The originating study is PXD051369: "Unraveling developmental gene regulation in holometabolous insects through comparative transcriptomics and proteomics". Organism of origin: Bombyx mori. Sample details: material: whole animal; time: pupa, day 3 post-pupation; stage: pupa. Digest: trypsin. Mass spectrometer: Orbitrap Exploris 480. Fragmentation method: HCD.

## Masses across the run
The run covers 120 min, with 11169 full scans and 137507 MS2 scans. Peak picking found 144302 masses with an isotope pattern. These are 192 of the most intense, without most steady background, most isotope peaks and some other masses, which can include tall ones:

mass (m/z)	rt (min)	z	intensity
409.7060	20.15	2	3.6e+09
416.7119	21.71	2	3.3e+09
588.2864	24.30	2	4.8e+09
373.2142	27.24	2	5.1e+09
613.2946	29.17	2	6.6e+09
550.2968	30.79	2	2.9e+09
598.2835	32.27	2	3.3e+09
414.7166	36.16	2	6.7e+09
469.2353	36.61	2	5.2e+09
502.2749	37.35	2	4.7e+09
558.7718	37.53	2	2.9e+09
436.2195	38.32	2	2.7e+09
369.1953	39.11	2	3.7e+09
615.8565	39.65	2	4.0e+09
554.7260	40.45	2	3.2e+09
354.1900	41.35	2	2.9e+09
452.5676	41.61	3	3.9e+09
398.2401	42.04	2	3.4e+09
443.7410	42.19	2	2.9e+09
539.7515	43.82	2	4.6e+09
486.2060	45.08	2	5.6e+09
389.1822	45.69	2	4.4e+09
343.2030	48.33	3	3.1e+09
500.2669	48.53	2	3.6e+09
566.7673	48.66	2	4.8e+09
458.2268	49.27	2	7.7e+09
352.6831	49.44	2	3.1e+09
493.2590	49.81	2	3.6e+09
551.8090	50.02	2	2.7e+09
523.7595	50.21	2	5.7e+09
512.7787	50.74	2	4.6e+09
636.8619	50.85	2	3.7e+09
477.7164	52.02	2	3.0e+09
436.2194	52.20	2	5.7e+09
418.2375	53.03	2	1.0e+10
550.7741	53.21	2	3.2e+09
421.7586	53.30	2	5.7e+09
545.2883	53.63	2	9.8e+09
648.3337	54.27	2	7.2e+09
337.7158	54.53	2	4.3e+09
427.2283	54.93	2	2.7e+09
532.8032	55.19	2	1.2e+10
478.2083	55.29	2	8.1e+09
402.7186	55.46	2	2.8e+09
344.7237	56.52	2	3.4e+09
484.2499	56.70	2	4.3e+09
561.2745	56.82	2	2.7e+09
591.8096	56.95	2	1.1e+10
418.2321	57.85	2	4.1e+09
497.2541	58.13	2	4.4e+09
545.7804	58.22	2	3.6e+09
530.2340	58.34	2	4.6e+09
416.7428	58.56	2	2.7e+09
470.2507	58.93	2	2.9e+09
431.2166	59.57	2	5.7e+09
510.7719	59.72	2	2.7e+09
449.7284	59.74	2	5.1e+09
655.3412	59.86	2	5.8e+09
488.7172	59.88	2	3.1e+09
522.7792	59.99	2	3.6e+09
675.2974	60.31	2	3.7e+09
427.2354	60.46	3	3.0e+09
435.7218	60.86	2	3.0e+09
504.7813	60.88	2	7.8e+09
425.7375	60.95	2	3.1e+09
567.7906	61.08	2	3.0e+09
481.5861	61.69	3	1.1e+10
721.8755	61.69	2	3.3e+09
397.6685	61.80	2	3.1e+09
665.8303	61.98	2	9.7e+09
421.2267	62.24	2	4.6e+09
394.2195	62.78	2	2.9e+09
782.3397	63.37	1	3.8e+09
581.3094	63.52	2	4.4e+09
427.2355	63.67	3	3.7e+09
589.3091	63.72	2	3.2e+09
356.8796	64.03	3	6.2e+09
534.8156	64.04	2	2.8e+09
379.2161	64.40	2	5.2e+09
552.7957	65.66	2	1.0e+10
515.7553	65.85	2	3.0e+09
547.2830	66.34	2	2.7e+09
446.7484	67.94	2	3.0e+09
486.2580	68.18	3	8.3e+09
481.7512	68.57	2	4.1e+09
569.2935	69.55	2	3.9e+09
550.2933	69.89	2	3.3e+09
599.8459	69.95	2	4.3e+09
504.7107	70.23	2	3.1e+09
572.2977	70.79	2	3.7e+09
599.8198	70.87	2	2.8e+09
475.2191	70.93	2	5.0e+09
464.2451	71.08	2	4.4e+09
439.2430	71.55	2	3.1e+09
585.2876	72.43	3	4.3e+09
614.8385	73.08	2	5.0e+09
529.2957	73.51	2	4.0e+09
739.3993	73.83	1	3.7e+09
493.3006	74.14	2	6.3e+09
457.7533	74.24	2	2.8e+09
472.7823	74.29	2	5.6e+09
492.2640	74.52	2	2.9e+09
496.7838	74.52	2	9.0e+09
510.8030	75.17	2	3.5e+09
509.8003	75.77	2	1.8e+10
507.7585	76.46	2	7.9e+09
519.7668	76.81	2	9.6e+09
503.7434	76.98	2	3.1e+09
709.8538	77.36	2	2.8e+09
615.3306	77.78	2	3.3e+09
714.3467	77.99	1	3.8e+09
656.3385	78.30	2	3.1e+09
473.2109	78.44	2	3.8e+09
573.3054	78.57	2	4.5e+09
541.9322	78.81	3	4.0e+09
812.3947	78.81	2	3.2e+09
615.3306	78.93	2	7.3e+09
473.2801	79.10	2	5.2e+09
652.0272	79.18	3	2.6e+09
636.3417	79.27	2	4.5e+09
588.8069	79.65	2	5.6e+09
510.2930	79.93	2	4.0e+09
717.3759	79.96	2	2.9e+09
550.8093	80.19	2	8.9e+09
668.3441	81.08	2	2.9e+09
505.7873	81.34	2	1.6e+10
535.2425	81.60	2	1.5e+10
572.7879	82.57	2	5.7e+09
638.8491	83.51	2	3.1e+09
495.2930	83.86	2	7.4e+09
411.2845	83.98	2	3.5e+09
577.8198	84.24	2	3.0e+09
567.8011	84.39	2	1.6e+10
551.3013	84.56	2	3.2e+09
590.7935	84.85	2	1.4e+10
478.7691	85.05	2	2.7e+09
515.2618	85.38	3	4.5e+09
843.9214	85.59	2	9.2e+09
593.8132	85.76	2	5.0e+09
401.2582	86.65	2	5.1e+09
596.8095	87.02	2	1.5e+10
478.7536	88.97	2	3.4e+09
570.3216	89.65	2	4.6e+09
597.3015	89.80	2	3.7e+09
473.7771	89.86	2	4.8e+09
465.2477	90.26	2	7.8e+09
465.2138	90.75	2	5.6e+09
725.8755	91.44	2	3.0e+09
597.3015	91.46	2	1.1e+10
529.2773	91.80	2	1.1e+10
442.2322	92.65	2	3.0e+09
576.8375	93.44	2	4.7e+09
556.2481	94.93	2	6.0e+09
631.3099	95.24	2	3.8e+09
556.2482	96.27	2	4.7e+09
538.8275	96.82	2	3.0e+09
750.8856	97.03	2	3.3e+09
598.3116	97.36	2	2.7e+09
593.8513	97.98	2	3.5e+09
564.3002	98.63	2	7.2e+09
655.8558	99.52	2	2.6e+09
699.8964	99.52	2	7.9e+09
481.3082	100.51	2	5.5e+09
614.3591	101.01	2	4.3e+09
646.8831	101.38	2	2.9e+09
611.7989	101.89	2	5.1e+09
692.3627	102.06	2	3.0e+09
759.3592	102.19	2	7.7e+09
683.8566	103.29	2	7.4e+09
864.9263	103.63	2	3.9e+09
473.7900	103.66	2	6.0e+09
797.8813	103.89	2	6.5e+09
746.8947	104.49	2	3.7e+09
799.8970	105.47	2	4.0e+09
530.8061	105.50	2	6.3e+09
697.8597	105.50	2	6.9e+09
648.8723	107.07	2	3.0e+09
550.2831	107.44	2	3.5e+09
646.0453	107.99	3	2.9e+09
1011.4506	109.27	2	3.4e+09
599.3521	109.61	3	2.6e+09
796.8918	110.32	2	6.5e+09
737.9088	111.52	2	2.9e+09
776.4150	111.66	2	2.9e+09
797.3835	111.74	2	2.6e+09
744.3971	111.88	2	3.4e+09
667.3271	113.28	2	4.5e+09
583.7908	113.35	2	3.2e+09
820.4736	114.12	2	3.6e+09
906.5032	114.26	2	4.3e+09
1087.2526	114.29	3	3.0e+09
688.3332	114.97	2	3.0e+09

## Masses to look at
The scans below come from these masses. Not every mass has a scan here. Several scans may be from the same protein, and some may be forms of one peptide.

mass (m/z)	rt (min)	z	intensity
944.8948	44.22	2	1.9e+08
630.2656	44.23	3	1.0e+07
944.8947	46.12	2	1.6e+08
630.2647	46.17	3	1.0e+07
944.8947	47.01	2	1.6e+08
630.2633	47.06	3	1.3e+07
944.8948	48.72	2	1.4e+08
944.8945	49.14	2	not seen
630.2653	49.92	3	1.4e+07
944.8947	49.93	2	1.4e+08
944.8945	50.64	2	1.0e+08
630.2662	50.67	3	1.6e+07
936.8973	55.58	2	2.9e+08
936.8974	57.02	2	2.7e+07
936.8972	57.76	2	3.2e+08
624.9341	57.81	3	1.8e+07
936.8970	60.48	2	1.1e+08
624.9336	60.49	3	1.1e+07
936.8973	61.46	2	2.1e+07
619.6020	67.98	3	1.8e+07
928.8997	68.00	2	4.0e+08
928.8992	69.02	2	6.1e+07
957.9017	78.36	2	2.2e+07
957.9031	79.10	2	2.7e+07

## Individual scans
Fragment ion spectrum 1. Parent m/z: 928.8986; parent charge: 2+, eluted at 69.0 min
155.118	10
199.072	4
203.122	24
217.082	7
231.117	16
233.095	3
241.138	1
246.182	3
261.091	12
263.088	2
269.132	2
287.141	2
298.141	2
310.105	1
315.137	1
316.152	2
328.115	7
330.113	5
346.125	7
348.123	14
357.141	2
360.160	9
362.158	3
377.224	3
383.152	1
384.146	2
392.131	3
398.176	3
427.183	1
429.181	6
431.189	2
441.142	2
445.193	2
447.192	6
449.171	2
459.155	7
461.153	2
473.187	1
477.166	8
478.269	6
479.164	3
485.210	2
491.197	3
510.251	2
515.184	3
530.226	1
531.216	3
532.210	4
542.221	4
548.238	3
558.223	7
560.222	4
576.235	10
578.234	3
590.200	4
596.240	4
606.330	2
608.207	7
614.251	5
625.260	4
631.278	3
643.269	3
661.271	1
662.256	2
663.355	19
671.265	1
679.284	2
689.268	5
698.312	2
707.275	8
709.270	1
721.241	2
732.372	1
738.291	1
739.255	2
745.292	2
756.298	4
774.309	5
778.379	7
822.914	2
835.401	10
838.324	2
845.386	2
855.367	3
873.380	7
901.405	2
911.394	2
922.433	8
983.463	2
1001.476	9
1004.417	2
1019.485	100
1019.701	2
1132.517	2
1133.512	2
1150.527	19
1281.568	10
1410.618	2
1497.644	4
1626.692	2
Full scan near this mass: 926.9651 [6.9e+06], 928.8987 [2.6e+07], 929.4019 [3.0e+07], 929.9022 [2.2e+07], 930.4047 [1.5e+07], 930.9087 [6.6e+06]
Proposed peptides:
* VMESEMMPSGDGQTMVK: very high, 99%
Ion assignments: y10 at 1019.485, a2 at 203.122, y11 at 1150.527, y6 at 663.355, b2 at 231.117, int. MES at 348.123, int. ME at 261.091, b5 at 576.235, y12 at 1281.568, y8 at 835.401, y10-H2O at 1001.476, b3 at 360.160, int. MESE at 477.166, b6 at 707.275, y9 at 922.433, int. ES at 217.082, int. ESE at 346.125, b5-H2O at 558.223, y7 at 778.379, int. ESE-H2O at 328.115, b4 at 447.192, y4 at 478.269, b4-H2O at 429.181, b6-H2O at 689.268, int. MES-H2O at 330.113, int. PSGDGQ at 542.221, y14 at 1497.644, int. ES-H2O at 199.072, y2 at 246.182, int. SEMM at 479.164, int. EMM at 392.131, a5 at 548.238, y3 at 377.224, int. TM at 233.095, y10 2+ at 510.251, int. MM at 263.088, y13 at 1410.618, y15 at 1626.692, a6 at 679.284, y11-H2O iso1 at 1133.512, int. PSGD at 357.141, y5 at 606.330, y11-H2O at 1132.517, b7 at 838.324

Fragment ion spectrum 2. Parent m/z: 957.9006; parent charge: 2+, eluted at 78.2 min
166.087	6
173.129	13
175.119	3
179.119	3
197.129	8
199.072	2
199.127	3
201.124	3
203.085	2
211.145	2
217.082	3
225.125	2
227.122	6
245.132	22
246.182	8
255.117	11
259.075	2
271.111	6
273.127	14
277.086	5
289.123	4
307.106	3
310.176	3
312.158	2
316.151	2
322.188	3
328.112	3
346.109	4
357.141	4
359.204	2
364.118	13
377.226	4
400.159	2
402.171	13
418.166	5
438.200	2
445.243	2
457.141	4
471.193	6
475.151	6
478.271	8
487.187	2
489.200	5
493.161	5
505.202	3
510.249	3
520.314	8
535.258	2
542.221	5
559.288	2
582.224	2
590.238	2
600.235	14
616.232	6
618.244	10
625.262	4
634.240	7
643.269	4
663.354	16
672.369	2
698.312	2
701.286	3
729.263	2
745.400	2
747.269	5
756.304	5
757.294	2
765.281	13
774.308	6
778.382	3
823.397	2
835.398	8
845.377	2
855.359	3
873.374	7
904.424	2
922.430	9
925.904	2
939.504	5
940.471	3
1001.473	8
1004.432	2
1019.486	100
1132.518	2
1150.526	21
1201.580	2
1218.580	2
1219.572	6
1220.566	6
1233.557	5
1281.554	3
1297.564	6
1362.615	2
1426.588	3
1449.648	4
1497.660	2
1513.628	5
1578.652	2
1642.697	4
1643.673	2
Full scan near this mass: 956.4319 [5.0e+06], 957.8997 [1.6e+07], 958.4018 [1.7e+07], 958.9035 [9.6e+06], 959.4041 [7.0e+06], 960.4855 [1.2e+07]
Relative to scan 1, this peptide measures about 58.00 Da heavier. The peaks in common include that scan's y4, y6, y7, y8, y9, y10, y10 2+ and y11. Moved by the same mass: scan 1's b6 to 765.281.
Proposed peptides:
* [Acetyl]-VMESEM[Oxidation]MPSGDGQTMVK: high, 85%
* other: very low, 15%
Ion assignments: y10 at 1019.486, a2 at 245.132, y11 at 1150.526, y6 at 663.354, b5-H2O at 600.235, b2 at 273.127, b3 at 402.171, int. SEM[Oxidation] at 364.118, b6 at 765.281, b2-H2O at 255.117, b5 at 618.244, y9 at 922.430, y8 at 835.398, y10-H2O at 1001.473, y2 at 246.182, y4 at 478.271, y12 at 1297.564, b4-H2O at 471.193, b6-H2O at 747.269, y12-CH4SO at 1233.557, int. EM[Oxidation] at 277.086, y14 at 1513.628, int. ESEM[Oxidation] at 493.161, b4 at 489.200, int. PSGDGQ at 542.221, y14-CH4SO at 1449.648, int. SEM[Oxidation]-H2O at 346.109, y15 at 1642.697, y3 at 377.226, int. PSGD at 357.141, int. ES at 217.082, y7 at 778.382, y13 at 1426.588, y10 2+ at 510.249, b6-CH4SO at 701.286, p-CH4SO 2+ at 925.904, y11-H2O at 1132.518, int. EM[Oxidation]-H2O at 259.075, y9-H2O at 904.424, y13-CH4SO at 1362.615, int. ES-H2O at 199.072

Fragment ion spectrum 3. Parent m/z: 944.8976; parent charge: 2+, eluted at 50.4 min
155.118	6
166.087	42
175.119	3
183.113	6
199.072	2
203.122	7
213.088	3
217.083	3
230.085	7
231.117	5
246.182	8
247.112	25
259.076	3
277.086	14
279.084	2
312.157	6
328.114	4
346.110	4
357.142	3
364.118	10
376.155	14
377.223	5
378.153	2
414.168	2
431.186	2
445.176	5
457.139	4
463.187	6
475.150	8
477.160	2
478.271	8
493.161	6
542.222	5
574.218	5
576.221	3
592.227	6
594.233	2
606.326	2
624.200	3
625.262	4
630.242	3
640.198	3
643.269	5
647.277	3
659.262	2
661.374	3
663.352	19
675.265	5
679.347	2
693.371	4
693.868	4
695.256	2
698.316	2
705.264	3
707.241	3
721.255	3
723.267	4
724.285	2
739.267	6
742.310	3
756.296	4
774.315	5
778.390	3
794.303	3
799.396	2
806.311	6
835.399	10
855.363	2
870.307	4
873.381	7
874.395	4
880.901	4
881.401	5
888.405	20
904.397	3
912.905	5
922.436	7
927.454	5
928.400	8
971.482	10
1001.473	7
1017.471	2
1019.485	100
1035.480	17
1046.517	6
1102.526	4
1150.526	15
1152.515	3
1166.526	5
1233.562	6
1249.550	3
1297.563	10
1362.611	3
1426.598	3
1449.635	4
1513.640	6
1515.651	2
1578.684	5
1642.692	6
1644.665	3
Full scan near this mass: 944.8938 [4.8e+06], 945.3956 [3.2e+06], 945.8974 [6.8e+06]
Against scan 2, the neutral mass is about 26.01 Da lighter. Shared peaks include that scan's y8, y9, y10, y11, y12, y13, y14 and y15. Moved by the same mass: scan 2's b3 to 376.155, b4 to 463.187, b5 to 592.227, b6 to 739.267.
Proposed peptides:
* VM[Oxidation]ESEM[Oxidation]MPSGDGQTMVK: high, 90%
* VM[Oxidation]ESEMM[Oxidation]PSGDGQTMVK: very low, 10%
These differ only in where the modification sits.
Ion assignments (top candidate): y10 at 1019.485, b2 at 247.112, y6 at 663.352, y11 at 1150.526, int. M[Oxidation]E at 277.086, b3 at 376.155, y12 at 1297.563, y8 at 835.399, int. M[Oxidation]ES at 364.118, y4 at 478.271, y2 at 246.182, int. MV-CO at 203.122, y9 at 922.436, y10-H2O at 1001.473, b4 at 463.187, b6 at 739.267, int. M[Oxidation]ESE at 493.161, y12-CH4SO at 1233.562, y14 at 1513.640, b3-CH4SO at 312.157, b5 at 592.227, y15 at 1642.692, b2-CH4SO at 183.113, b7-CH4SO at 806.311, b6-CH4SO at 675.265, int. PSGDGQ at 542.222, b4-H2O at 445.176, y15-CH4SO at 1578.684, b5-H2O at 574.218, y3 at 377.223, int. MV at 231.117, int. M[Oxidation]ES-H2O at 346.110, y14-CH4SO at 1449.635, b7 at 870.307, int. PSGD at 357.142, y13 at 1426.598, int. M[Oxidation]E-H2O at 259.076, b6-H2O at 721.255, y13-CH4SO at 1362.611, int. ES at 217.083, int. ES-H2O at 199.072, int. M[Oxidation]M at 279.084, y5 at 606.326

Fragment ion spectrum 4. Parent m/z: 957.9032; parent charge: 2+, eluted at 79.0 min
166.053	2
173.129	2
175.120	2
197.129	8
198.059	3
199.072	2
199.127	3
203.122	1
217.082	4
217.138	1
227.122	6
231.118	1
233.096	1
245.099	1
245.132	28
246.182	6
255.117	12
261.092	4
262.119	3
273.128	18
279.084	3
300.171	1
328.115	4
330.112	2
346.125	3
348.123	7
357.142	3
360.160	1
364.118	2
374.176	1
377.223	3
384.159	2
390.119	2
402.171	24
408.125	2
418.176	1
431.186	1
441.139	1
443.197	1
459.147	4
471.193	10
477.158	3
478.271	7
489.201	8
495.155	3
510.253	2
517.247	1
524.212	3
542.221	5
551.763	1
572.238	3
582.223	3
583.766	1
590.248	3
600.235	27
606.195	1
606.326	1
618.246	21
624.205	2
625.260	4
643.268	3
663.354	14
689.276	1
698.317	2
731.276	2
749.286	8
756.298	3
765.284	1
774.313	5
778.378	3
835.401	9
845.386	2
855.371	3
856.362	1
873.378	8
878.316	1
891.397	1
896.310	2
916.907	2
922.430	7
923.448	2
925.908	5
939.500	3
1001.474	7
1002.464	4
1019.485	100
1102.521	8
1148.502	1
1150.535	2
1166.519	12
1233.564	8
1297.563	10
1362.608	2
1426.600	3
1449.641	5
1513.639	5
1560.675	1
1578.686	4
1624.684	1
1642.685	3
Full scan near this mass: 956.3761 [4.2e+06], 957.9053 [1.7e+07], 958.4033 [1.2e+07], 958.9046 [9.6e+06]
The same precursor as scan 2. A modification may sit on another residue here, which would move the fragments between the two sites. Shared peaks include that scan's y7, y8, y9, y10, y12, y13, y14 and y15.
Proposed peptides:
* [Acetyl]-VMESEMM[Oxidation]PSGDGQTMVK: moderate, 80%
* other: very low, 20%
Ion assignments: y10 at 1019.485, a2 at 245.132, b5-H2O at 600.235, b3 at 402.171, b5 at 618.246, b2 at 273.128, y6 at 663.354, b2-H2O at 255.117, y11 at 1166.519, b4-H2O at 471.193, y12 at 1297.563, y8 at 835.401, y11-CH4SO at 1102.521, b4 at 489.201, b6 at 749.286, y12-CH4SO at 1233.564, y9 at 922.430, int. MES at 348.123, y4 at 478.271, y10-H2O at 1001.474, y2 at 246.182, y14 at 1513.639, p-CH4SO 2+ at 925.908, y14-CH4SO at 1449.641, int. PSGDGQ at 542.221, int. ESE-H2O at 328.115, int. ME at 261.092, y15-CH4SO at 1578.686, y10-NH3 at 1002.464, int. ES at 217.082, y3 at 377.223, y7 at 778.378, int. MM[Oxidation] at 279.084, y15 at 1642.685, int. PSGD at 357.142, y13 at 1426.600, int. ESE at 346.125, a5 at 590.248, b6-H2O at 731.276, int. EMM[Oxidation] at 408.125, y13-CH4SO at 1362.608, int. MES-H2O at 330.112, b3-H2O at 384.159, int. ES-H2O at 199.072, int. EMM[Oxidation]-H2O at 390.119, y15-H2O at 1624.684, int. TM at 233.096, y11 2+ at 583.766, y11-CH4SO 2+ at 551.763, y11-H2O at 1148.502, b7-H2O at 878.316, int. MV at 231.118, y5 at 606.326, a3 at 374.176, int. MV-CO at 203.122, int. GQTM at 418.176

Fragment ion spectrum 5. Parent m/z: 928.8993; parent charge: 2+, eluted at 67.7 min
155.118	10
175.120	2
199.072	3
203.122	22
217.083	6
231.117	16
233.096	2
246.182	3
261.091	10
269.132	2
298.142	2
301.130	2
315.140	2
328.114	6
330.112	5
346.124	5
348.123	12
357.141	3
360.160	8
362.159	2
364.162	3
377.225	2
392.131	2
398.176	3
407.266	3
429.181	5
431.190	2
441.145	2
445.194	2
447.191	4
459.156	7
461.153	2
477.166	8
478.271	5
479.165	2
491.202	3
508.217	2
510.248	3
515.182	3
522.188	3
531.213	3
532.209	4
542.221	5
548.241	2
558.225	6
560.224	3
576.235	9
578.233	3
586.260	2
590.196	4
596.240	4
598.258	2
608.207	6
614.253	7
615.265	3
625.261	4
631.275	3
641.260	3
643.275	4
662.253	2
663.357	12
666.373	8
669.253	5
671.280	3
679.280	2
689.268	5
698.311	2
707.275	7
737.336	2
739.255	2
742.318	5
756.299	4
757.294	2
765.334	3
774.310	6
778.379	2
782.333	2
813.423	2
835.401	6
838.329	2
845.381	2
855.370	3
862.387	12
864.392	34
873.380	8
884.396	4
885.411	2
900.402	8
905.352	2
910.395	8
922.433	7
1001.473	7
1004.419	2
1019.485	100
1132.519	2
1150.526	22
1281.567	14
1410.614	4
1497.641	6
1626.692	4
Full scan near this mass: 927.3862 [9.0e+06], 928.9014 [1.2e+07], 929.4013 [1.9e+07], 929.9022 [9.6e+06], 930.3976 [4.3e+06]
Same precursor as scan 1. Recurring here: that scan's y9, y10, y10 2+, y11, y12, y13, y14 and y15.
Proposed peptides:
* VMESEMMPSGDGQTMVK: very high, 99%
Ion assignments: y10 at 1019.485, y11 at 1150.526, a2 at 203.122, b2 at 231.117, y12 at 1281.567, int. MES at 348.123, y6 at 663.357, int. ME at 261.091, b5 at 576.235, b3 at 360.160, int. MESE at 477.166, y9 at 922.433, b6 at 707.275, y10-H2O at 1001.473, y8 at 835.401, int. ESE-H2O at 328.114, y14 at 1497.641, b5-H2O at 558.225, int. ES at 217.083, int. ESE at 346.124, int. PSGDGQ at 542.221, b6-H2O at 689.268, y4 at 478.271, b4-H2O at 429.181, int. MES-H2O at 330.112, b4 at 447.191, y13 at 1410.614, y15 at 1626.692, int. PSGD at 357.141, y10 2+ at 510.248, y2 at 246.182, int. ES-H2O at 199.072, int. SEMM at 479.165, a5 at 548.241, int. TM at 233.096, int. EMM at 392.131, a6 at 679.280, y3 at 377.225, y7 at 778.379, y11-H2O at 1132.519

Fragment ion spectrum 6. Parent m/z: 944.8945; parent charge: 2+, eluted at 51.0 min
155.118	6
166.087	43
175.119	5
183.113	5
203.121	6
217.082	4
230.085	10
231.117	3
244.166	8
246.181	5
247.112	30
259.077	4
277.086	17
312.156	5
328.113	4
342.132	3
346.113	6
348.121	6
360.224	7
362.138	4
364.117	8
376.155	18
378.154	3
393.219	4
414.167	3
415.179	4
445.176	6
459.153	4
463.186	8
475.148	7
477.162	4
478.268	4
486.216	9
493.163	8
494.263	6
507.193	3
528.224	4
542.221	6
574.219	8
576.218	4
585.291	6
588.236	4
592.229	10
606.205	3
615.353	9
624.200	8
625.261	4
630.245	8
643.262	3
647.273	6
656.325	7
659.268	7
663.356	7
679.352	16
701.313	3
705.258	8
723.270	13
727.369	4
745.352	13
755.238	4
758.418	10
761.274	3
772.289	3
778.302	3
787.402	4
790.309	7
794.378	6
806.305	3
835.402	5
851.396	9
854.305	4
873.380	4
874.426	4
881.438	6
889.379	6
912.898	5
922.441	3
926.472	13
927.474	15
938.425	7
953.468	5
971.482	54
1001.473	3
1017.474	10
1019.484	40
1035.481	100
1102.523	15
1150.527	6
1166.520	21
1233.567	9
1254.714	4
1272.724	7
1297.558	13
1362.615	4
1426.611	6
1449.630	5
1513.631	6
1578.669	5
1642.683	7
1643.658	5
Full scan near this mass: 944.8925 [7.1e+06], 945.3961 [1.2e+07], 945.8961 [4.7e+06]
Same precursor as scan 3. A modification may sit on another residue here, which would move the fragments between the two sites. Recurring here: scan 3's b3, b4, b5, y2, y12, y13, y14 and y15.
Proposed peptides:
* VM[Oxidation]ESEMMPSGDGQTM[Oxidation]VK: very high, 99%
Ion assignments: y10 at 1035.481, y10-CH4SO at 971.482, b2 at 247.112, y11 at 1166.520, b3 at 376.155, y6 at 679.352, y11-CH4SO at 1102.523, y12 at 1297.558, b6 at 723.270, b5 at 592.229, y10-H2O at 1017.474, y12-CH4SO at 1233.567, y8 at 851.396, b6-H2O at 705.258, int. M[Oxidation]ESE at 493.163, b5-H2O at 574.219, b4 at 463.186, int. M[Oxidation]ES at 364.117, b7-CH4SO at 790.309, b6-CH4SO at 659.268, y9 at 938.425, y15 at 1642.683, y4 at 494.263, int. PSGDGQ at 542.221, b4-H2O at 445.176, y13 at 1426.611, int. SEM at 348.121, y14 at 1513.631, y7 at 794.378, y2 at 246.181, b2-CH4SO at 183.113, y14-CH4SO at 1449.630, b3-CH4SO at 312.156, p-CH4SO 2+ at 912.898, y8-CH4SO at 787.402, b7 at 854.305, y3 at 393.219, y9-CH4SO at 874.426, int. ESEM at 477.162

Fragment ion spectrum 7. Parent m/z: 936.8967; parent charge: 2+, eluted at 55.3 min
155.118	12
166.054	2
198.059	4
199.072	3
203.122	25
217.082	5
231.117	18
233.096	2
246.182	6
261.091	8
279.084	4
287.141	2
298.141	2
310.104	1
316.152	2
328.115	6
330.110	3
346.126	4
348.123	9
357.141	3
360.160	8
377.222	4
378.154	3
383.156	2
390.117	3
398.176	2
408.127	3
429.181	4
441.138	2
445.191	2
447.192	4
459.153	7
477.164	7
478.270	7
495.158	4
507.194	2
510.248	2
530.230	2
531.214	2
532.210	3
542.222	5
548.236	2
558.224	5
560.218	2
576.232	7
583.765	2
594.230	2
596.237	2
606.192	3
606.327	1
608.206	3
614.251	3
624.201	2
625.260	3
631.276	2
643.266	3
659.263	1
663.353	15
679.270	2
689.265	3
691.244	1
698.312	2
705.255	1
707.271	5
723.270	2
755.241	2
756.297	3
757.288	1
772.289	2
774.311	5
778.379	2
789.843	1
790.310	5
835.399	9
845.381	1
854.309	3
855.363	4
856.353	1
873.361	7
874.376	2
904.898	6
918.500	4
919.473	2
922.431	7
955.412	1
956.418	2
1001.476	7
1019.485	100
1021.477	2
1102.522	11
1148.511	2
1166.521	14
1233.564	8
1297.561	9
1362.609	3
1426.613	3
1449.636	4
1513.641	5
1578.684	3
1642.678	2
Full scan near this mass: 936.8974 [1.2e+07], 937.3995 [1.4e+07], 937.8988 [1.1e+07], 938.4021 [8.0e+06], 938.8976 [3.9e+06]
Against scan 6, this peptide measures about 16.00 Da lighter. Shared peaks include scan 6's b7, y2, y11, y12, y13, y14 and y15. Moved by the same mass: scan 6's b2 to 231.117, b3 to 360.160, b4 to 447.192, b5 to 576.232, b6 to 707.271.
Proposed peptides:
* VMESEMM[Oxidation]PSGDGQTMVK: very high, 99%
Ion assignments: y10 at 1019.485, a2 at 203.122, b2 at 231.117, y6 at 663.353, y11 at 1166.521, y11-CH4SO at 1102.522, y12 at 1297.561, int. MES at 348.123, y8 at 835.399, y12-CH4SO at 1233.564, int. ME at 261.091, b3 at 360.160, int. MESE at 477.164, y10-H2O at 1001.476, b5 at 576.232, y4 at 478.270, y9 at 922.431, p-CH4SO 2+ at 904.898, int. ESE-H2O at 328.115, y2 at 246.182, int. ES at 217.082, b5-H2O at 558.224, b6 at 707.271, y14 at 1513.641, int. PSGDGQ at 542.222, b7-CH4SO at 790.310, int. ESE at 346.126, int. SEMM[Oxidation] at 495.158, int. MM[Oxidation] at 279.084, b4-H2O at 429.181, y3 at 377.222, y14-CH4SO at 1449.636, b4 at 447.192, b6-H2O at 689.265, int. EMM[Oxidation] at 408.127, int. ES-H2O at 199.072, int. EMM[Oxidation]-H2O at 390.117, b7 at 854.309, int. MES-H2O at 330.110, int. PSGD at 357.141, y13 at 1426.613, y13-CH4SO at 1362.609, y15-CH4SO at 1578.684, y15 at 1642.678, y7 at 778.379, a5 at 548.236, int. TM at 233.096, y10 2+ at 510.248, y11 2+ at 583.765, y11-H2O at 1148.511, y5 at 606.327

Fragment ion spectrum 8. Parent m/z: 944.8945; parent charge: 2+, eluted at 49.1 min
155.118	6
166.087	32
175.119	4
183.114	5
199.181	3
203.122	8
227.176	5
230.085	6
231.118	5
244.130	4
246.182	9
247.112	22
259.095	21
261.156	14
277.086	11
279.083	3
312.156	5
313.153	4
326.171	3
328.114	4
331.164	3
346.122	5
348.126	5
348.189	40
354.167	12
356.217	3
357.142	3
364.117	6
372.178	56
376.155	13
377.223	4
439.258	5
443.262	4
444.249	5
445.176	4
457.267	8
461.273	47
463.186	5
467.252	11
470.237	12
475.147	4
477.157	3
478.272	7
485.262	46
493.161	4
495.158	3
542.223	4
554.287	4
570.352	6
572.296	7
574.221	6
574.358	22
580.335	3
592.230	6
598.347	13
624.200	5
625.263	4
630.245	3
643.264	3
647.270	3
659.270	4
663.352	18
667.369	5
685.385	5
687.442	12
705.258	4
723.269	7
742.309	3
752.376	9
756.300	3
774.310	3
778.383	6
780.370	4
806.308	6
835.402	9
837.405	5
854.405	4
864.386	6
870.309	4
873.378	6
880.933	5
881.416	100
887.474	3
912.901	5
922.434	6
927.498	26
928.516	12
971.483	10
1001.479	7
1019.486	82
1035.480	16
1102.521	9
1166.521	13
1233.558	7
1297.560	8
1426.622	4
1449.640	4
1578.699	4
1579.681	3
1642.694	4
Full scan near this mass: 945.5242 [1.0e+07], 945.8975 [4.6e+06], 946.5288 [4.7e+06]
The same precursor as scan 6, but 2 min earlier. A modification may sit on another residue here, which would move the fragments between the two sites. Shared peaks include that scan's b3, b4, b5, b6, y2, y11, y12 and y15.
Proposed peptides:
* VM[Oxidation]ESEMM[Oxidation]PSGDGQTMVK: very high, 99%
Ion assignments: y10 at 1019.486, b2 at 247.112, y6 at 663.352, y11 at 1166.521, b3 at 376.155, y8 at 835.402, y11-CH4SO at 1102.521, y2 at 246.182, y12 at 1297.560, b6 at 723.269, y12-CH4SO at 1233.558, y10-H2O at 1001.479, y4 at 478.272, y7 at 778.383, y9 at 922.434, b5 at 592.230, b7-CH4SO at 806.308, int. M[Oxidation]ES at 364.117, b5-H2O at 574.221, b4 at 463.186, b2-CH4SO at 183.114, p-CH4SO 2+ at 912.901, int. SEM at 348.126, b3-CH4SO at 312.156, int. M[Oxidation]ESE at 493.161, b4-H2O at 445.176, y3 at 377.223, y14-CH4SO at 1449.640, int. PSGDGQ at 542.223, b6-H2O at 705.258, b7 at 870.309, b6-CH4SO at 659.270, y15 at 1642.694, int. SEMM[Oxidation] at 495.158, int. PSGD at 357.142

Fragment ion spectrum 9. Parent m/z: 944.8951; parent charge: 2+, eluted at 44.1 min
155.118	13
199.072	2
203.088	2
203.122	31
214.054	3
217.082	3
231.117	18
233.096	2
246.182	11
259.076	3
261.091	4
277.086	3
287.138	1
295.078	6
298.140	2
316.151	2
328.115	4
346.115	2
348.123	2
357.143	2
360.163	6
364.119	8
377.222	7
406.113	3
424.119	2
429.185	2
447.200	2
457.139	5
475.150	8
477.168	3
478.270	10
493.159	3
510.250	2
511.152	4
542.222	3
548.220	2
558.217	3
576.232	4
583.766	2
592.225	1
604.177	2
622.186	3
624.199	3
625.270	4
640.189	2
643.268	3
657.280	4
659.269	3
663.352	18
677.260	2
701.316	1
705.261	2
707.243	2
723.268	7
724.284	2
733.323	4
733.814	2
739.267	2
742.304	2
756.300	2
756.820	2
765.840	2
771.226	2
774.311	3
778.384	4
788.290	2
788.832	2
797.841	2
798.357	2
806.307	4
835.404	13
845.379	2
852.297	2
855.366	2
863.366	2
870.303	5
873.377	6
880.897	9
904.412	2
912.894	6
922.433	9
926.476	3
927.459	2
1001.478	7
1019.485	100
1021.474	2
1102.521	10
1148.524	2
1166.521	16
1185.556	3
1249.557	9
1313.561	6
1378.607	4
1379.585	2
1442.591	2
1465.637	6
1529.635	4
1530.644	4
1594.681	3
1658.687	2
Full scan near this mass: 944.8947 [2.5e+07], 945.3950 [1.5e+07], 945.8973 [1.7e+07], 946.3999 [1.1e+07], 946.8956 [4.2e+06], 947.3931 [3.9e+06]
Same precursor as scan 6, but 7 min earlier. A modification may sit on another residue here, which would move the fragments between the two sites. The peaks in common include that scan's b6, y2 and y11.
Proposed peptides:
* VMESEM[Oxidation]M[Oxidation]PSGDGQTMVK: very high, 99%
Ion assignments: y10 at 1019.485, a2 at 203.122, b2 at 231.117, y6 at 663.352, y11 at 1166.521, y8 at 835.404, y2 at 246.182, y11-CH4SO at 1102.521, y4 at 478.270, y9 at 922.433, y12-CH4SO at 1249.557, int. SEM[Oxidation] at 364.119, y3 at 377.222, y10-H2O at 1001.478, b6 at 723.268, int. M[Oxidation]M[Oxidation] at 295.078, p-CH4SO 2+ at 912.894, y12 at 1313.561, b3 at 360.163, y14-CH4SO at 1465.637, b7 at 870.303, int. ME at 261.091, int. SEM[Oxidation]M[Oxidation] at 511.152, y12 2+ at 657.280, y7 at 778.384, y14 iso1 at 1530.644, y13-CH4SO at 1378.607, y14 at 1529.635, b7-CH4SO at 806.307, b5 at 576.232, int. PSGDGQ at 542.222, b5-H2O at 558.217, int. EM[Oxidation]M[Oxidation]-H2O at 406.113, int. EM[Oxidation] at 277.086, y15-CH4SO at 1594.681, int. ESEM[Oxidation] at 493.159, b6-CH4SO at 659.269, int. EM[Oxidation]-H2O at 259.076, int. ES at 217.082, int. MESE at 477.168, int. PSGD at 357.143, y10 2+ at 510.250, int. MES at 348.123, y14-H2O 2+ at 756.300, b6-H2O at 705.261, int. ES-H2O at 199.072, b4-H2O at 429.185, y11 2+ at 583.766, y15 at 1658.687, y14-NH3 2+ at 756.820, int. EM[Oxidation]M[Oxidation] at 424.119, y13 at 1442.591, y9-H2O at 904.412, int. TM at 233.096, b7-H2O at 852.297, y11-H2O at 1148.524, int. GQT at 287.138

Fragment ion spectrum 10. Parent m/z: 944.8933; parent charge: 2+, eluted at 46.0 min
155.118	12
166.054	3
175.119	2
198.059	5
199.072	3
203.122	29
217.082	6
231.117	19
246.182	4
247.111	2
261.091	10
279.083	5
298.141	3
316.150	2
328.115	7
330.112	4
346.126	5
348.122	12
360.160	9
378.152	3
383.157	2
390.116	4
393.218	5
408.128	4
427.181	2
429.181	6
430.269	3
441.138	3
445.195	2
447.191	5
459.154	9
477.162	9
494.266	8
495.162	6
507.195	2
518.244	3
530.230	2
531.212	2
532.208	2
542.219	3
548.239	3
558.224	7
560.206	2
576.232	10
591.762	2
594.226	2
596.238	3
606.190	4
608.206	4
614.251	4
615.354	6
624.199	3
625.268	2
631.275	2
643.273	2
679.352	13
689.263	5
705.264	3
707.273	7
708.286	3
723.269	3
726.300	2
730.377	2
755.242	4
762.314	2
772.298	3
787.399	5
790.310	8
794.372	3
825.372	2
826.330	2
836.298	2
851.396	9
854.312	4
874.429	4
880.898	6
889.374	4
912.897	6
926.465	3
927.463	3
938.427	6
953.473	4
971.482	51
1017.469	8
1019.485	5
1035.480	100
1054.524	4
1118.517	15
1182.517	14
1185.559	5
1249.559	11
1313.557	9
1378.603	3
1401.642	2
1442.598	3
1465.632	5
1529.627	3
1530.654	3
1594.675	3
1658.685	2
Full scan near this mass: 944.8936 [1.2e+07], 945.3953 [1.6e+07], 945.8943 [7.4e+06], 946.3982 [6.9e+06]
The same precursor as scan 6, but 5 min earlier. A modification may sit on another residue here, which would move the fragments between the two sites. Recurring here: scan 6's y2, y3, y4, y6, y7, y8, y9 and y10.
Proposed peptides:
* VMESEMM[Oxidation]PSGDGQTM[Oxidation]VK: very high, 99%
Ion assignments: y10 at 1035.480, y10-CH4SO at 971.482, a2 at 203.122, b2 at 231.117, y11-CH4SO at 1118.517, y11 at 1182.517, y6 at 679.352, int. MES at 348.122, y12-CH4SO at 1249.559, b5 at 576.232, int. ME at 261.091, y12 at 1313.557, y8 at 851.396, b3 at 360.160, y10-H2O at 1017.469, b7-CH4SO at 790.310, y4 at 494.266, b6 at 707.273, int. ESE-H2O at 328.115, b5-H2O at 558.224, p-CH4SO 2+ at 912.897, int. SEMM[Oxidation] at 495.162, y9 at 938.427, int. ES at 217.082, b4-H2O at 429.181, int. MM[Oxidation] at 279.083, b4 at 447.191, y14-CH4SO at 1465.632, int. ESE at 346.126, y3 at 393.218, y8-CH4SO at 787.399, b6-H2O at 689.263, b7 at 854.312, y2 at 246.182, int. EMM[Oxidation]-H2O at 390.116, int. EMM[Oxidation] at 408.128, int. MES-H2O at 330.112, y9-CH4SO at 874.429, a5 at 548.239, y13-CH4SO at 1378.603, y10 2+ at 518.244, y14 at 1529.627, int. ES-H2O at 199.072, int. PSGDGQ at 542.219, y4-CH4SO at 430.269, y13 at 1442.598, y7 at 794.372, y15-CH4SO at 1594.675, y11 2+ at 591.762, b7-H2O at 836.298, y15 at 1658.685, int. M[Oxidation]V at 247.111, y7-CH4SO at 730.377

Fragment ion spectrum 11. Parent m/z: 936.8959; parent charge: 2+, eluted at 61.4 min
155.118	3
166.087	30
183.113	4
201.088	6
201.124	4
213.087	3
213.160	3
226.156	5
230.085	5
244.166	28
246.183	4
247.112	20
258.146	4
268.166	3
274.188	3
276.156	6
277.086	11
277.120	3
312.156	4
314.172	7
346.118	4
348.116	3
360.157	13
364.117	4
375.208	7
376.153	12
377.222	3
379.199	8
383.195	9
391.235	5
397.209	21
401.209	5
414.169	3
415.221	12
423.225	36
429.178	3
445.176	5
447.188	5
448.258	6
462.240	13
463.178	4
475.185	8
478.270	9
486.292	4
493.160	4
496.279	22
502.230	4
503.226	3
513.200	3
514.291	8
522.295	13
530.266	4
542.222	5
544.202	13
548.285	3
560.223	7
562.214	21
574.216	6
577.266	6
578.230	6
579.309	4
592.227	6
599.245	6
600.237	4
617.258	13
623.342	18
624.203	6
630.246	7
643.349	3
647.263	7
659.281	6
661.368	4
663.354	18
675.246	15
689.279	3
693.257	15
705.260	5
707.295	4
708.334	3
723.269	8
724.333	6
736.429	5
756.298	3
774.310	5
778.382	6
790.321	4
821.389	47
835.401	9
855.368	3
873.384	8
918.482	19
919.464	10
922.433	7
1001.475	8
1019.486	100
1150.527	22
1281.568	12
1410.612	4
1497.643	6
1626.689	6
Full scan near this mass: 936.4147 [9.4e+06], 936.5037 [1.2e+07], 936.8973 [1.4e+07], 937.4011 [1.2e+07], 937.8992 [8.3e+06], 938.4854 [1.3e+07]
The same precursor as scan 7, but 6 min later. A modification may sit on another residue here, which would move the fragments between the two sites. Recurring here: scan 7's y2, y3, y4, y6, y7, y8, y9 and y10.
Proposed peptides:
* VM[Oxidation]ESEMMPSGDGQTMVK: very high, 99%
Ion assignments: y10 at 1019.486, y11 at 1150.527, b2 at 247.112, y6 at 663.354, y12 at 1281.568, b3 at 376.153, y8 at 835.401, y4 at 478.270, y10-H2O at 1001.475, b6 at 723.269, y9 at 922.433, b5 at 592.227, y7 at 778.382, y15 at 1626.689, b5-H2O at 574.216, y14 at 1497.643, int. PSGDGQ at 542.222, b6-H2O at 705.260, b4-H2O at 445.176, b2-CH4SO at 183.113, y13 at 1410.612, int. M[Oxidation]ESE at 493.160, b3-CH4SO at 312.156, int. M[Oxidation]ES at 364.117, y2 at 246.183, y3 at 377.222

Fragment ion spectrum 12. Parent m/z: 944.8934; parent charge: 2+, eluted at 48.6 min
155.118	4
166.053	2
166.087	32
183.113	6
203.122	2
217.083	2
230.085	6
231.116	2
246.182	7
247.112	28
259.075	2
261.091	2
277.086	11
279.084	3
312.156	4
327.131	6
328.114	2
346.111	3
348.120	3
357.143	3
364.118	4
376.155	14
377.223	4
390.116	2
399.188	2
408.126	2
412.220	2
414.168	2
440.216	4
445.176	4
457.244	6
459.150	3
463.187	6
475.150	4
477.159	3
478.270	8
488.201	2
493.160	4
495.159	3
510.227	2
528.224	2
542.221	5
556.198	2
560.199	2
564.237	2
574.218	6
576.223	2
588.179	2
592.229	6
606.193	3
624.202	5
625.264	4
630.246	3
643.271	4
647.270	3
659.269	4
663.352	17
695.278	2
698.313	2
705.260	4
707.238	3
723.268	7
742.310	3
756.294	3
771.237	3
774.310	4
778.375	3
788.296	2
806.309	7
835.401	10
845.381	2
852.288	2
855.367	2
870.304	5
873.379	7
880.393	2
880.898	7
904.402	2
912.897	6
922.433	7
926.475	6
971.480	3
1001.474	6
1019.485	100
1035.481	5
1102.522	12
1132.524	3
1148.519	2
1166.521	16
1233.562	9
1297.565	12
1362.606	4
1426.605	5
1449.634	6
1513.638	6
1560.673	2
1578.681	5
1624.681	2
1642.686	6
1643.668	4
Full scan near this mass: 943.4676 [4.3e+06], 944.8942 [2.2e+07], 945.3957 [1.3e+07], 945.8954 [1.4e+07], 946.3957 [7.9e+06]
The same precursor as scan 6, but 2 min earlier. A modification may sit on another residue here, which would move the fragments between the two sites. Recurring here: that scan's b5, b6, y2, y11, y12, y13, y14 and y15.
Proposed peptides:
* VM[Oxidation]ESEMM[Oxidation]PSGDGQTMVK: very high, 99%
Ion assignments: y10 at 1019.485, b2 at 247.112, y6 at 663.352, y11 at 1166.521, b3 at 376.155, y11-CH4SO at 1102.522, y12 at 1297.565, int. M[Oxidation]E at 277.086, y8 at 835.401, y12-CH4SO at 1233.562, y4 at 478.270, b6 at 723.268, b7-CH4SO at 806.309, y2 at 246.182, y9 at 922.433, y14 at 1513.638, b5 at 592.229, b2-CH4SO at 183.113, y10-H2O at 1001.474, p-CH4SO 2+ at 912.897, y15 at 1642.686, b5-H2O at 574.218, y14-CH4SO at 1449.634, b4 at 463.187, y15-CH4SO at 1578.681, b7 at 870.304, y13 at 1426.605, int. PSGDGQ at 542.221, b4-H2O at 445.176, y3 at 377.223, int. M[Oxidation]ES at 364.118, b6-CH4SO at 659.269, b3-CH4SO at 312.156, b6-H2O at 705.260, y13-CH4SO at 1362.606, int. M[Oxidation]ESE at 493.160, y7 at 778.375, int. MM[Oxidation] at 279.084, int. PSGD at 357.143, int. SEMM[Oxidation] at 495.159, b7-H2O at 852.288, int. MV-CO at 203.122, int. EMM[Oxidation] at 408.126, int. ES at 217.083, int. M[Oxidation]E-H2O at 259.075, y11-H2O at 1148.519, int. MV at 231.116, y15-H2O at 1624.681, b4-CH4SO at 399.188, a5 at 564.237, int. EMM[Oxidation]-H2O at 390.116, a6 at 695.278, int. EM at 261.091

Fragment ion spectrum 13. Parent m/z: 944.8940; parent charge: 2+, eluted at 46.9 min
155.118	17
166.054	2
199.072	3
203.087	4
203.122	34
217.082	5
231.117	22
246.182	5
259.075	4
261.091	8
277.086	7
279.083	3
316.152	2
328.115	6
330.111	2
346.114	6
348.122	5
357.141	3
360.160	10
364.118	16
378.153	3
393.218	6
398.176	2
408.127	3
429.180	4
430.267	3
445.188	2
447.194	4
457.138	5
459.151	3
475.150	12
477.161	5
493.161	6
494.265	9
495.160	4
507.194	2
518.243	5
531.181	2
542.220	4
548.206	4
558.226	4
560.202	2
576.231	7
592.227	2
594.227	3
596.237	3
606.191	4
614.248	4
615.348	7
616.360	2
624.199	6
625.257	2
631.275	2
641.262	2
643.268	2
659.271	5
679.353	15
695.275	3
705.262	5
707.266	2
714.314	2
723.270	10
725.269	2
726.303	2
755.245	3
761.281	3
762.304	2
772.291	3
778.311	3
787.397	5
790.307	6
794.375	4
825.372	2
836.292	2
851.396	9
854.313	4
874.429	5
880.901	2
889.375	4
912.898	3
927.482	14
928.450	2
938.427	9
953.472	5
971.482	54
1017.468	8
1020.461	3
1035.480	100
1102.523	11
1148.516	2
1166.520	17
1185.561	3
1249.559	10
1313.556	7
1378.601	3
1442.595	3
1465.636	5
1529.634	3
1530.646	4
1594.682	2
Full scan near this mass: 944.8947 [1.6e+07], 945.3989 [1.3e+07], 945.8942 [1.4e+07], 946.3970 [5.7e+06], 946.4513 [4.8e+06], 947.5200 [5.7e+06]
The same precursor as scan 6, but 4 min earlier. A modification may sit on another residue here, which would move the fragments between the two sites. Recurring here: scan 6's y2, y3, y4, y7, y8, y9, y10 and y11.
Proposed peptides:
* VMESEM[Oxidation]MPSGDGQTM[Oxidation]VK: very high, 99%
Ion assignments: y10 at 1035.480, y10-CH4SO at 971.482, a2 at 203.122, b2 at 231.117, y11 at 1166.520, int. SEM[Oxidation] at 364.118, y11-CH4SO at 1102.523, b6 at 723.270, b3 at 360.160, y12-CH4SO at 1249.559, y8 at 851.396, y4 at 494.265, y9 at 938.427, int. ME at 261.091, y10-H2O at 1017.468, b5 at 576.231, int. EM[Oxidation] at 277.086, y12 at 1313.556, y6-CH4SO at 615.348, y3 at 393.218, int. ESEM[Oxidation] at 493.161, y10 2+ at 518.243, b6-CH4SO at 659.271, b6-H2O at 705.262, y2 at 246.182, int. ES at 217.082, y14-CH4SO at 1465.636, int. MES at 348.122, y9-CH4SO at 874.429, y8-CH4SO at 787.397, b5-H2O at 558.226, b4 at 447.194, int. PSGDGQ at 542.220, b7 at 854.313, int. SEM[Oxidation]M at 495.160, y7 at 794.375, y14 iso1 at 1530.646, int. EM[Oxidation]-H2O at 259.075, b4-H2O at 429.180, int. M[Oxidation]M at 279.083, int. ES-H2O at 199.072, y14 at 1529.634, y4-CH4SO at 430.267, p-CH4SO 2+ at 912.898, y13-CH4SO at 1378.601, y13 at 1442.595, int. PSGD at 357.141, int. EM[Oxidation]M at 408.127, a6 at 695.275, int. MES-H2O at 330.111, y15-CH4SO at 1594.682, y11-H2O at 1148.516

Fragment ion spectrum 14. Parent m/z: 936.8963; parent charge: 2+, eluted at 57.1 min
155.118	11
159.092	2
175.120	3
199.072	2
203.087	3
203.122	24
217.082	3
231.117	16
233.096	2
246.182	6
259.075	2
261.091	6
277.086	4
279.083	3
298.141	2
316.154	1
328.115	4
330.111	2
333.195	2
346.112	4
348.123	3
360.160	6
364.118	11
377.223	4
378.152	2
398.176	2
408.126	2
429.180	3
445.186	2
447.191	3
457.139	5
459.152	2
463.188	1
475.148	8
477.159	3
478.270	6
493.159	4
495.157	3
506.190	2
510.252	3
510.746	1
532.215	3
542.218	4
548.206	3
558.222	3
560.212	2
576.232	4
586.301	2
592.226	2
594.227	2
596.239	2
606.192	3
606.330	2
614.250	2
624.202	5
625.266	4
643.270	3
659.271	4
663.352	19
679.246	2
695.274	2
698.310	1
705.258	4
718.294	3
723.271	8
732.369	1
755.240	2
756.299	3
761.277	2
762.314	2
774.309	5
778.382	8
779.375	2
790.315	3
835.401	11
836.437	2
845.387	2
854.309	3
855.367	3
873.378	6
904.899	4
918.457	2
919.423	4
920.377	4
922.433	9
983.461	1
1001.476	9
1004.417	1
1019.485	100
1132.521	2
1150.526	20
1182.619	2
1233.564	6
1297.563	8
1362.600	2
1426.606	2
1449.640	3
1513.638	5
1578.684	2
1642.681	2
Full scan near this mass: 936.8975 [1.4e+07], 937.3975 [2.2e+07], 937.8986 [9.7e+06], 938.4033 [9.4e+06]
The same precursor as scan 7, but 2 min later. A modification may sit on another residue here, which would move the fragments between the two sites. Recurring here: that scan's y7, y8, y9, y10, y12, y13, y14 and y15.
Proposed peptides:
* VMESEM[Oxidation]MPSGDGQTMVK: very high, 99%
Ion assignments: y10 at 1019.485, a2 at 203.122, y11 at 1150.526, y6 at 663.352, b2 at 231.117, int. SEM[Oxidation] at 364.118, y8 at 835.401, y9 at 922.433, y10-H2O at 1001.476, y7 at 778.382, b6 at 723.271, y12 at 1297.563, y4 at 478.270, y2 at 246.182, y12-CH4SO at 1233.564, int. ME at 261.091, b3 at 360.160, y14 at 1513.638, b6-H2O at 705.258, b5 at 576.232, int. EM[Oxidation] at 277.086, b6-CH4SO at 659.271, int. ESEM[Oxidation] at 493.159, int. PSGDGQ at 542.218, y3 at 377.223, p-CH4SO 2+ at 904.899, int. MES at 348.123, b7-CH4SO at 790.315, y14-CH4SO at 1449.640, b5-H2O at 558.222, int. ES at 217.082, b7 at 854.309, int. M[Oxidation]M at 279.083, b4-H2O at 429.180, int. SEM[Oxidation]M at 495.157, b4 at 447.191, y13 at 1426.606, int. ES-H2O at 199.072, y15 at 1642.681, y13-CH4SO at 1362.600, int. EM[Oxidation]-H2O at 259.075, int. EM[Oxidation]M at 408.126, a6 at 695.274, y5 at 606.330, int. MES-H2O at 330.111, y15-CH4SO at 1578.684, y11-H2O at 1132.521, int. TM at 233.096

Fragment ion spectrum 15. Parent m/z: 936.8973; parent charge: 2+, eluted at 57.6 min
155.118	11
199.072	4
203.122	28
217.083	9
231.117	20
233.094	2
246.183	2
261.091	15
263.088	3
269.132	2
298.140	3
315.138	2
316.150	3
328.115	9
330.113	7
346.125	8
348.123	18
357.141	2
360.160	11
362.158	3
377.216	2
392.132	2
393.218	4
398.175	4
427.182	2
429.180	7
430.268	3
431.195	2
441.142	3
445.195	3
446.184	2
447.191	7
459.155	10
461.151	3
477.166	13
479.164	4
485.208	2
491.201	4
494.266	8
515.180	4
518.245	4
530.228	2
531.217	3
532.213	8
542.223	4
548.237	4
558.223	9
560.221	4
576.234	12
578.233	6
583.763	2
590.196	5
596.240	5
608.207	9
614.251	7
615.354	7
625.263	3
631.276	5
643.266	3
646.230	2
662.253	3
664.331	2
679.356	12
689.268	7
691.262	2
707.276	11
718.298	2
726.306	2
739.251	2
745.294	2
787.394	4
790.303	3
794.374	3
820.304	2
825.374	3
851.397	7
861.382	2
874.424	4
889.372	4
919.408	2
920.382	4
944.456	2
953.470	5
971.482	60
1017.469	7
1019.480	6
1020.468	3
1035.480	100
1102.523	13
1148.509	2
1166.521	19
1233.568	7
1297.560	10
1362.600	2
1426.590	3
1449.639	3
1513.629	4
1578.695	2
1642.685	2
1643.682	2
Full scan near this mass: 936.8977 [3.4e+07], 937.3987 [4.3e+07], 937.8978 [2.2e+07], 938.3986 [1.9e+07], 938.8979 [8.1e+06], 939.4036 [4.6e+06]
Same precursor as scan 7, but 2 min later. A modification may sit on another residue here, which would move the fragments between the two sites. Shared peaks include that scan's b5, b6, y2, y11, y11 2+, y12, y14 and y15.
Proposed peptides:
* VMESEMMPSGDGQTM[Oxidation]VK: very high, 99%
Ion assignments: y10 at 1035.480, y10-CH4SO at 971.482, a2 at 203.122, b2 at 231.117, y11 at 1166.521, int. MES at 348.123, int. ME at 261.091, int. MESE at 477.166, y11-CH4SO at 1102.523, b5 at 576.234, b3 at 360.160, b6 at 707.276, y12 at 1297.560, b5-H2O at 558.223, int. ES at 217.083, int. ESE-H2O at 328.115, int. ESE at 346.125, y4 at 494.266, b4 at 447.191, int. MES-H2O at 330.113, b6-H2O at 689.268, y12-CH4SO at 1233.568, y10-H2O at 1017.469, y8 at 851.397, b4-H2O at 429.180, y3 at 393.218, y10 2+ at 518.245, int. ES-H2O at 199.072, y14 at 1513.629, y8-CH4SO at 787.394, y9-CH4SO at 874.424, a5 at 548.237, int. SEMM at 479.164, int. PSGDGQ at 542.223, y14-CH4SO at 1449.639, int. MM at 263.088, y4-CH4SO at 430.268, y7 at 794.374, int. PSGD at 357.141, y13-CH4SO at 1362.600, int. ME-CO at 233.094, int. EMM at 392.132, y15 iso1 at 1643.682, y11 2+ at 583.763, b7-H2O at 820.304, y15 at 1642.685, y2 at 246.183, y11-H2O at 1148.509

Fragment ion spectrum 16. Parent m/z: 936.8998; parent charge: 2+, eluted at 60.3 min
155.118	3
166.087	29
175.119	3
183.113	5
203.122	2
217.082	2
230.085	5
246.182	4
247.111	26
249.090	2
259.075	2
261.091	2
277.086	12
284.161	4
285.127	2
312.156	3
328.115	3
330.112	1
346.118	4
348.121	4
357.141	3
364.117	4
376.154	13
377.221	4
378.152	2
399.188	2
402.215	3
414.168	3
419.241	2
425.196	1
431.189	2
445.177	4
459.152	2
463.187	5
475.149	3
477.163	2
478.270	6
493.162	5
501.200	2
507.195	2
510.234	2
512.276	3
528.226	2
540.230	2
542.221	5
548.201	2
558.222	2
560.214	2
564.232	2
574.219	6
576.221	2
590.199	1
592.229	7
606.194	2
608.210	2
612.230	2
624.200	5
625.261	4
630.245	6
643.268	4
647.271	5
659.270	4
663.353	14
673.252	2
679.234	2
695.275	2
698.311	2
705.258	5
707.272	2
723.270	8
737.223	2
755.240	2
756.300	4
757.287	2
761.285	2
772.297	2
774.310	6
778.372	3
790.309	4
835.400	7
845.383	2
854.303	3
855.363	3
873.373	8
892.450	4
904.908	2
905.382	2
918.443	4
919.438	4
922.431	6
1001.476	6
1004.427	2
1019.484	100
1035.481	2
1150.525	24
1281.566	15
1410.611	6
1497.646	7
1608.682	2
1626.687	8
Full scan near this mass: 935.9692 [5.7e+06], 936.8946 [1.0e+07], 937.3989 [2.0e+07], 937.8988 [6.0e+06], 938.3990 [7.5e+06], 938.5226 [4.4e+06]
Same precursor as scan 7, but 5 min later. A modification may sit on another residue here, which would move the fragments between the two sites. Shared peaks include scan 7's y2, y3, y4, y6, y7, y8, y9 and y10.
Proposed peptides:
* VM[Oxidation]ESEMMPSGDGQTMVK: very high, 99%
Ion assignments: y10 at 1019.484, b2 at 247.111, y11 at 1150.525, y12 at 1281.566, y6 at 663.353, b3 at 376.154, int. M[Oxidation]E at 277.086, b6 at 723.270, y15 at 1626.687, y8 at 835.400, y14 at 1497.646, b5 at 592.229, y10-H2O at 1001.476, b5-H2O at 574.219, y4 at 478.270, y13 at 1410.611, y9 at 922.431, b4 at 463.187, int. PSGDGQ at 542.221, b6-H2O at 705.258, int. M[Oxidation]ESE at 493.162, b2-CH4SO at 183.113, b4-H2O at 445.177, y2 at 246.182, b6-CH4SO at 659.270, y3 at 377.221, int. M[Oxidation]ES at 364.117, b7-CH4SO at 790.309, int. SEM at 348.121, int. PSGD at 357.141, b3-CH4SO at 312.156, y7 at 778.372, b7 at 854.303, y15-H2O at 1608.682, int. ESEM at 477.163, int. M[Oxidation]E-H2O at 259.075, int. ES at 217.082, a6 at 695.275, int. EM at 261.091, b4-CH4SO at 399.188, a5 at 564.232, int. M[Oxidation]E-CO at 249.090, int. SEM-H2O at 330.112

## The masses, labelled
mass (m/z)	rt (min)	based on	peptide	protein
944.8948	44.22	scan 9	VMESEM[Oxidation]M[Oxidation]PSGDGQTMVK	SP1
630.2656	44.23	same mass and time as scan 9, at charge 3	VMESEM[Oxidation]M[Oxidation]PSGDGQTMVK	SP1
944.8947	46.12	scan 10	VMESEMM[Oxidation]PSGDGQTM[Oxidation]VK	SP1
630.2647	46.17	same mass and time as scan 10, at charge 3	VMESEMM[Oxidation]PSGDGQTM[Oxidation]VK	SP1
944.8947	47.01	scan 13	VMESEM[Oxidation]MPSGDGQTM[Oxidation]VK	SP1
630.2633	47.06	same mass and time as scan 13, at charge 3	VMESEM[Oxidation]MPSGDGQTM[Oxidation]VK	SP1
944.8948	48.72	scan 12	VM[Oxidation]ESEMM[Oxidation]PSGDGQTMVK	SP1
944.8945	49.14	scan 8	VM[Oxidation]ESEMM[Oxidation]PSGDGQTMVK	SP1
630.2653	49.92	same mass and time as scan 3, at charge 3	VM[Oxidation]ESEM[Oxidation]MPSGDGQTMVK (site uncertain)	SP1
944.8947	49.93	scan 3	VM[Oxidation]ESEM[Oxidation]MPSGDGQTMVK (site uncertain)	SP1
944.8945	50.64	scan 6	VM[Oxidation]ESEMMPSGDGQTM[Oxidation]VK	SP1
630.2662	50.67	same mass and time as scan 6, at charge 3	VM[Oxidation]ESEMMPSGDGQTM[Oxidation]VK	SP1
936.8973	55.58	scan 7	VMESEMM[Oxidation]PSGDGQTMVK	SP1
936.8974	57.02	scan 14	VMESEM[Oxidation]MPSGDGQTMVK	SP1
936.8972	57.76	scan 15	VMESEMMPSGDGQTM[Oxidation]VK	SP1
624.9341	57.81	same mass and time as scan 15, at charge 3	VMESEMMPSGDGQTM[Oxidation]VK	SP1
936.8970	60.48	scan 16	VM[Oxidation]ESEMMPSGDGQTMVK	SP1
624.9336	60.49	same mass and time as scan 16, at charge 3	VM[Oxidation]ESEMMPSGDGQTMVK	SP1
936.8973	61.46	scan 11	VM[Oxidation]ESEMMPSGDGQTMVK	SP1
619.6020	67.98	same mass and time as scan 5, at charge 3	VMESEMMPSGDGQTMVK	SP1
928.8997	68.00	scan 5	VMESEMMPSGDGQTMVK	SP1
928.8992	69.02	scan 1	VMESEMMPSGDGQTMVK	SP1
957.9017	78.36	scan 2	[Acetyl]-VMESEM[Oxidation]MPSGDGQTMVK	SP1
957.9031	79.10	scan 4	[Acetyl]-VMESEMM[Oxidation]PSGDGQTMVK (uncertain)	SP1, if the peptide is right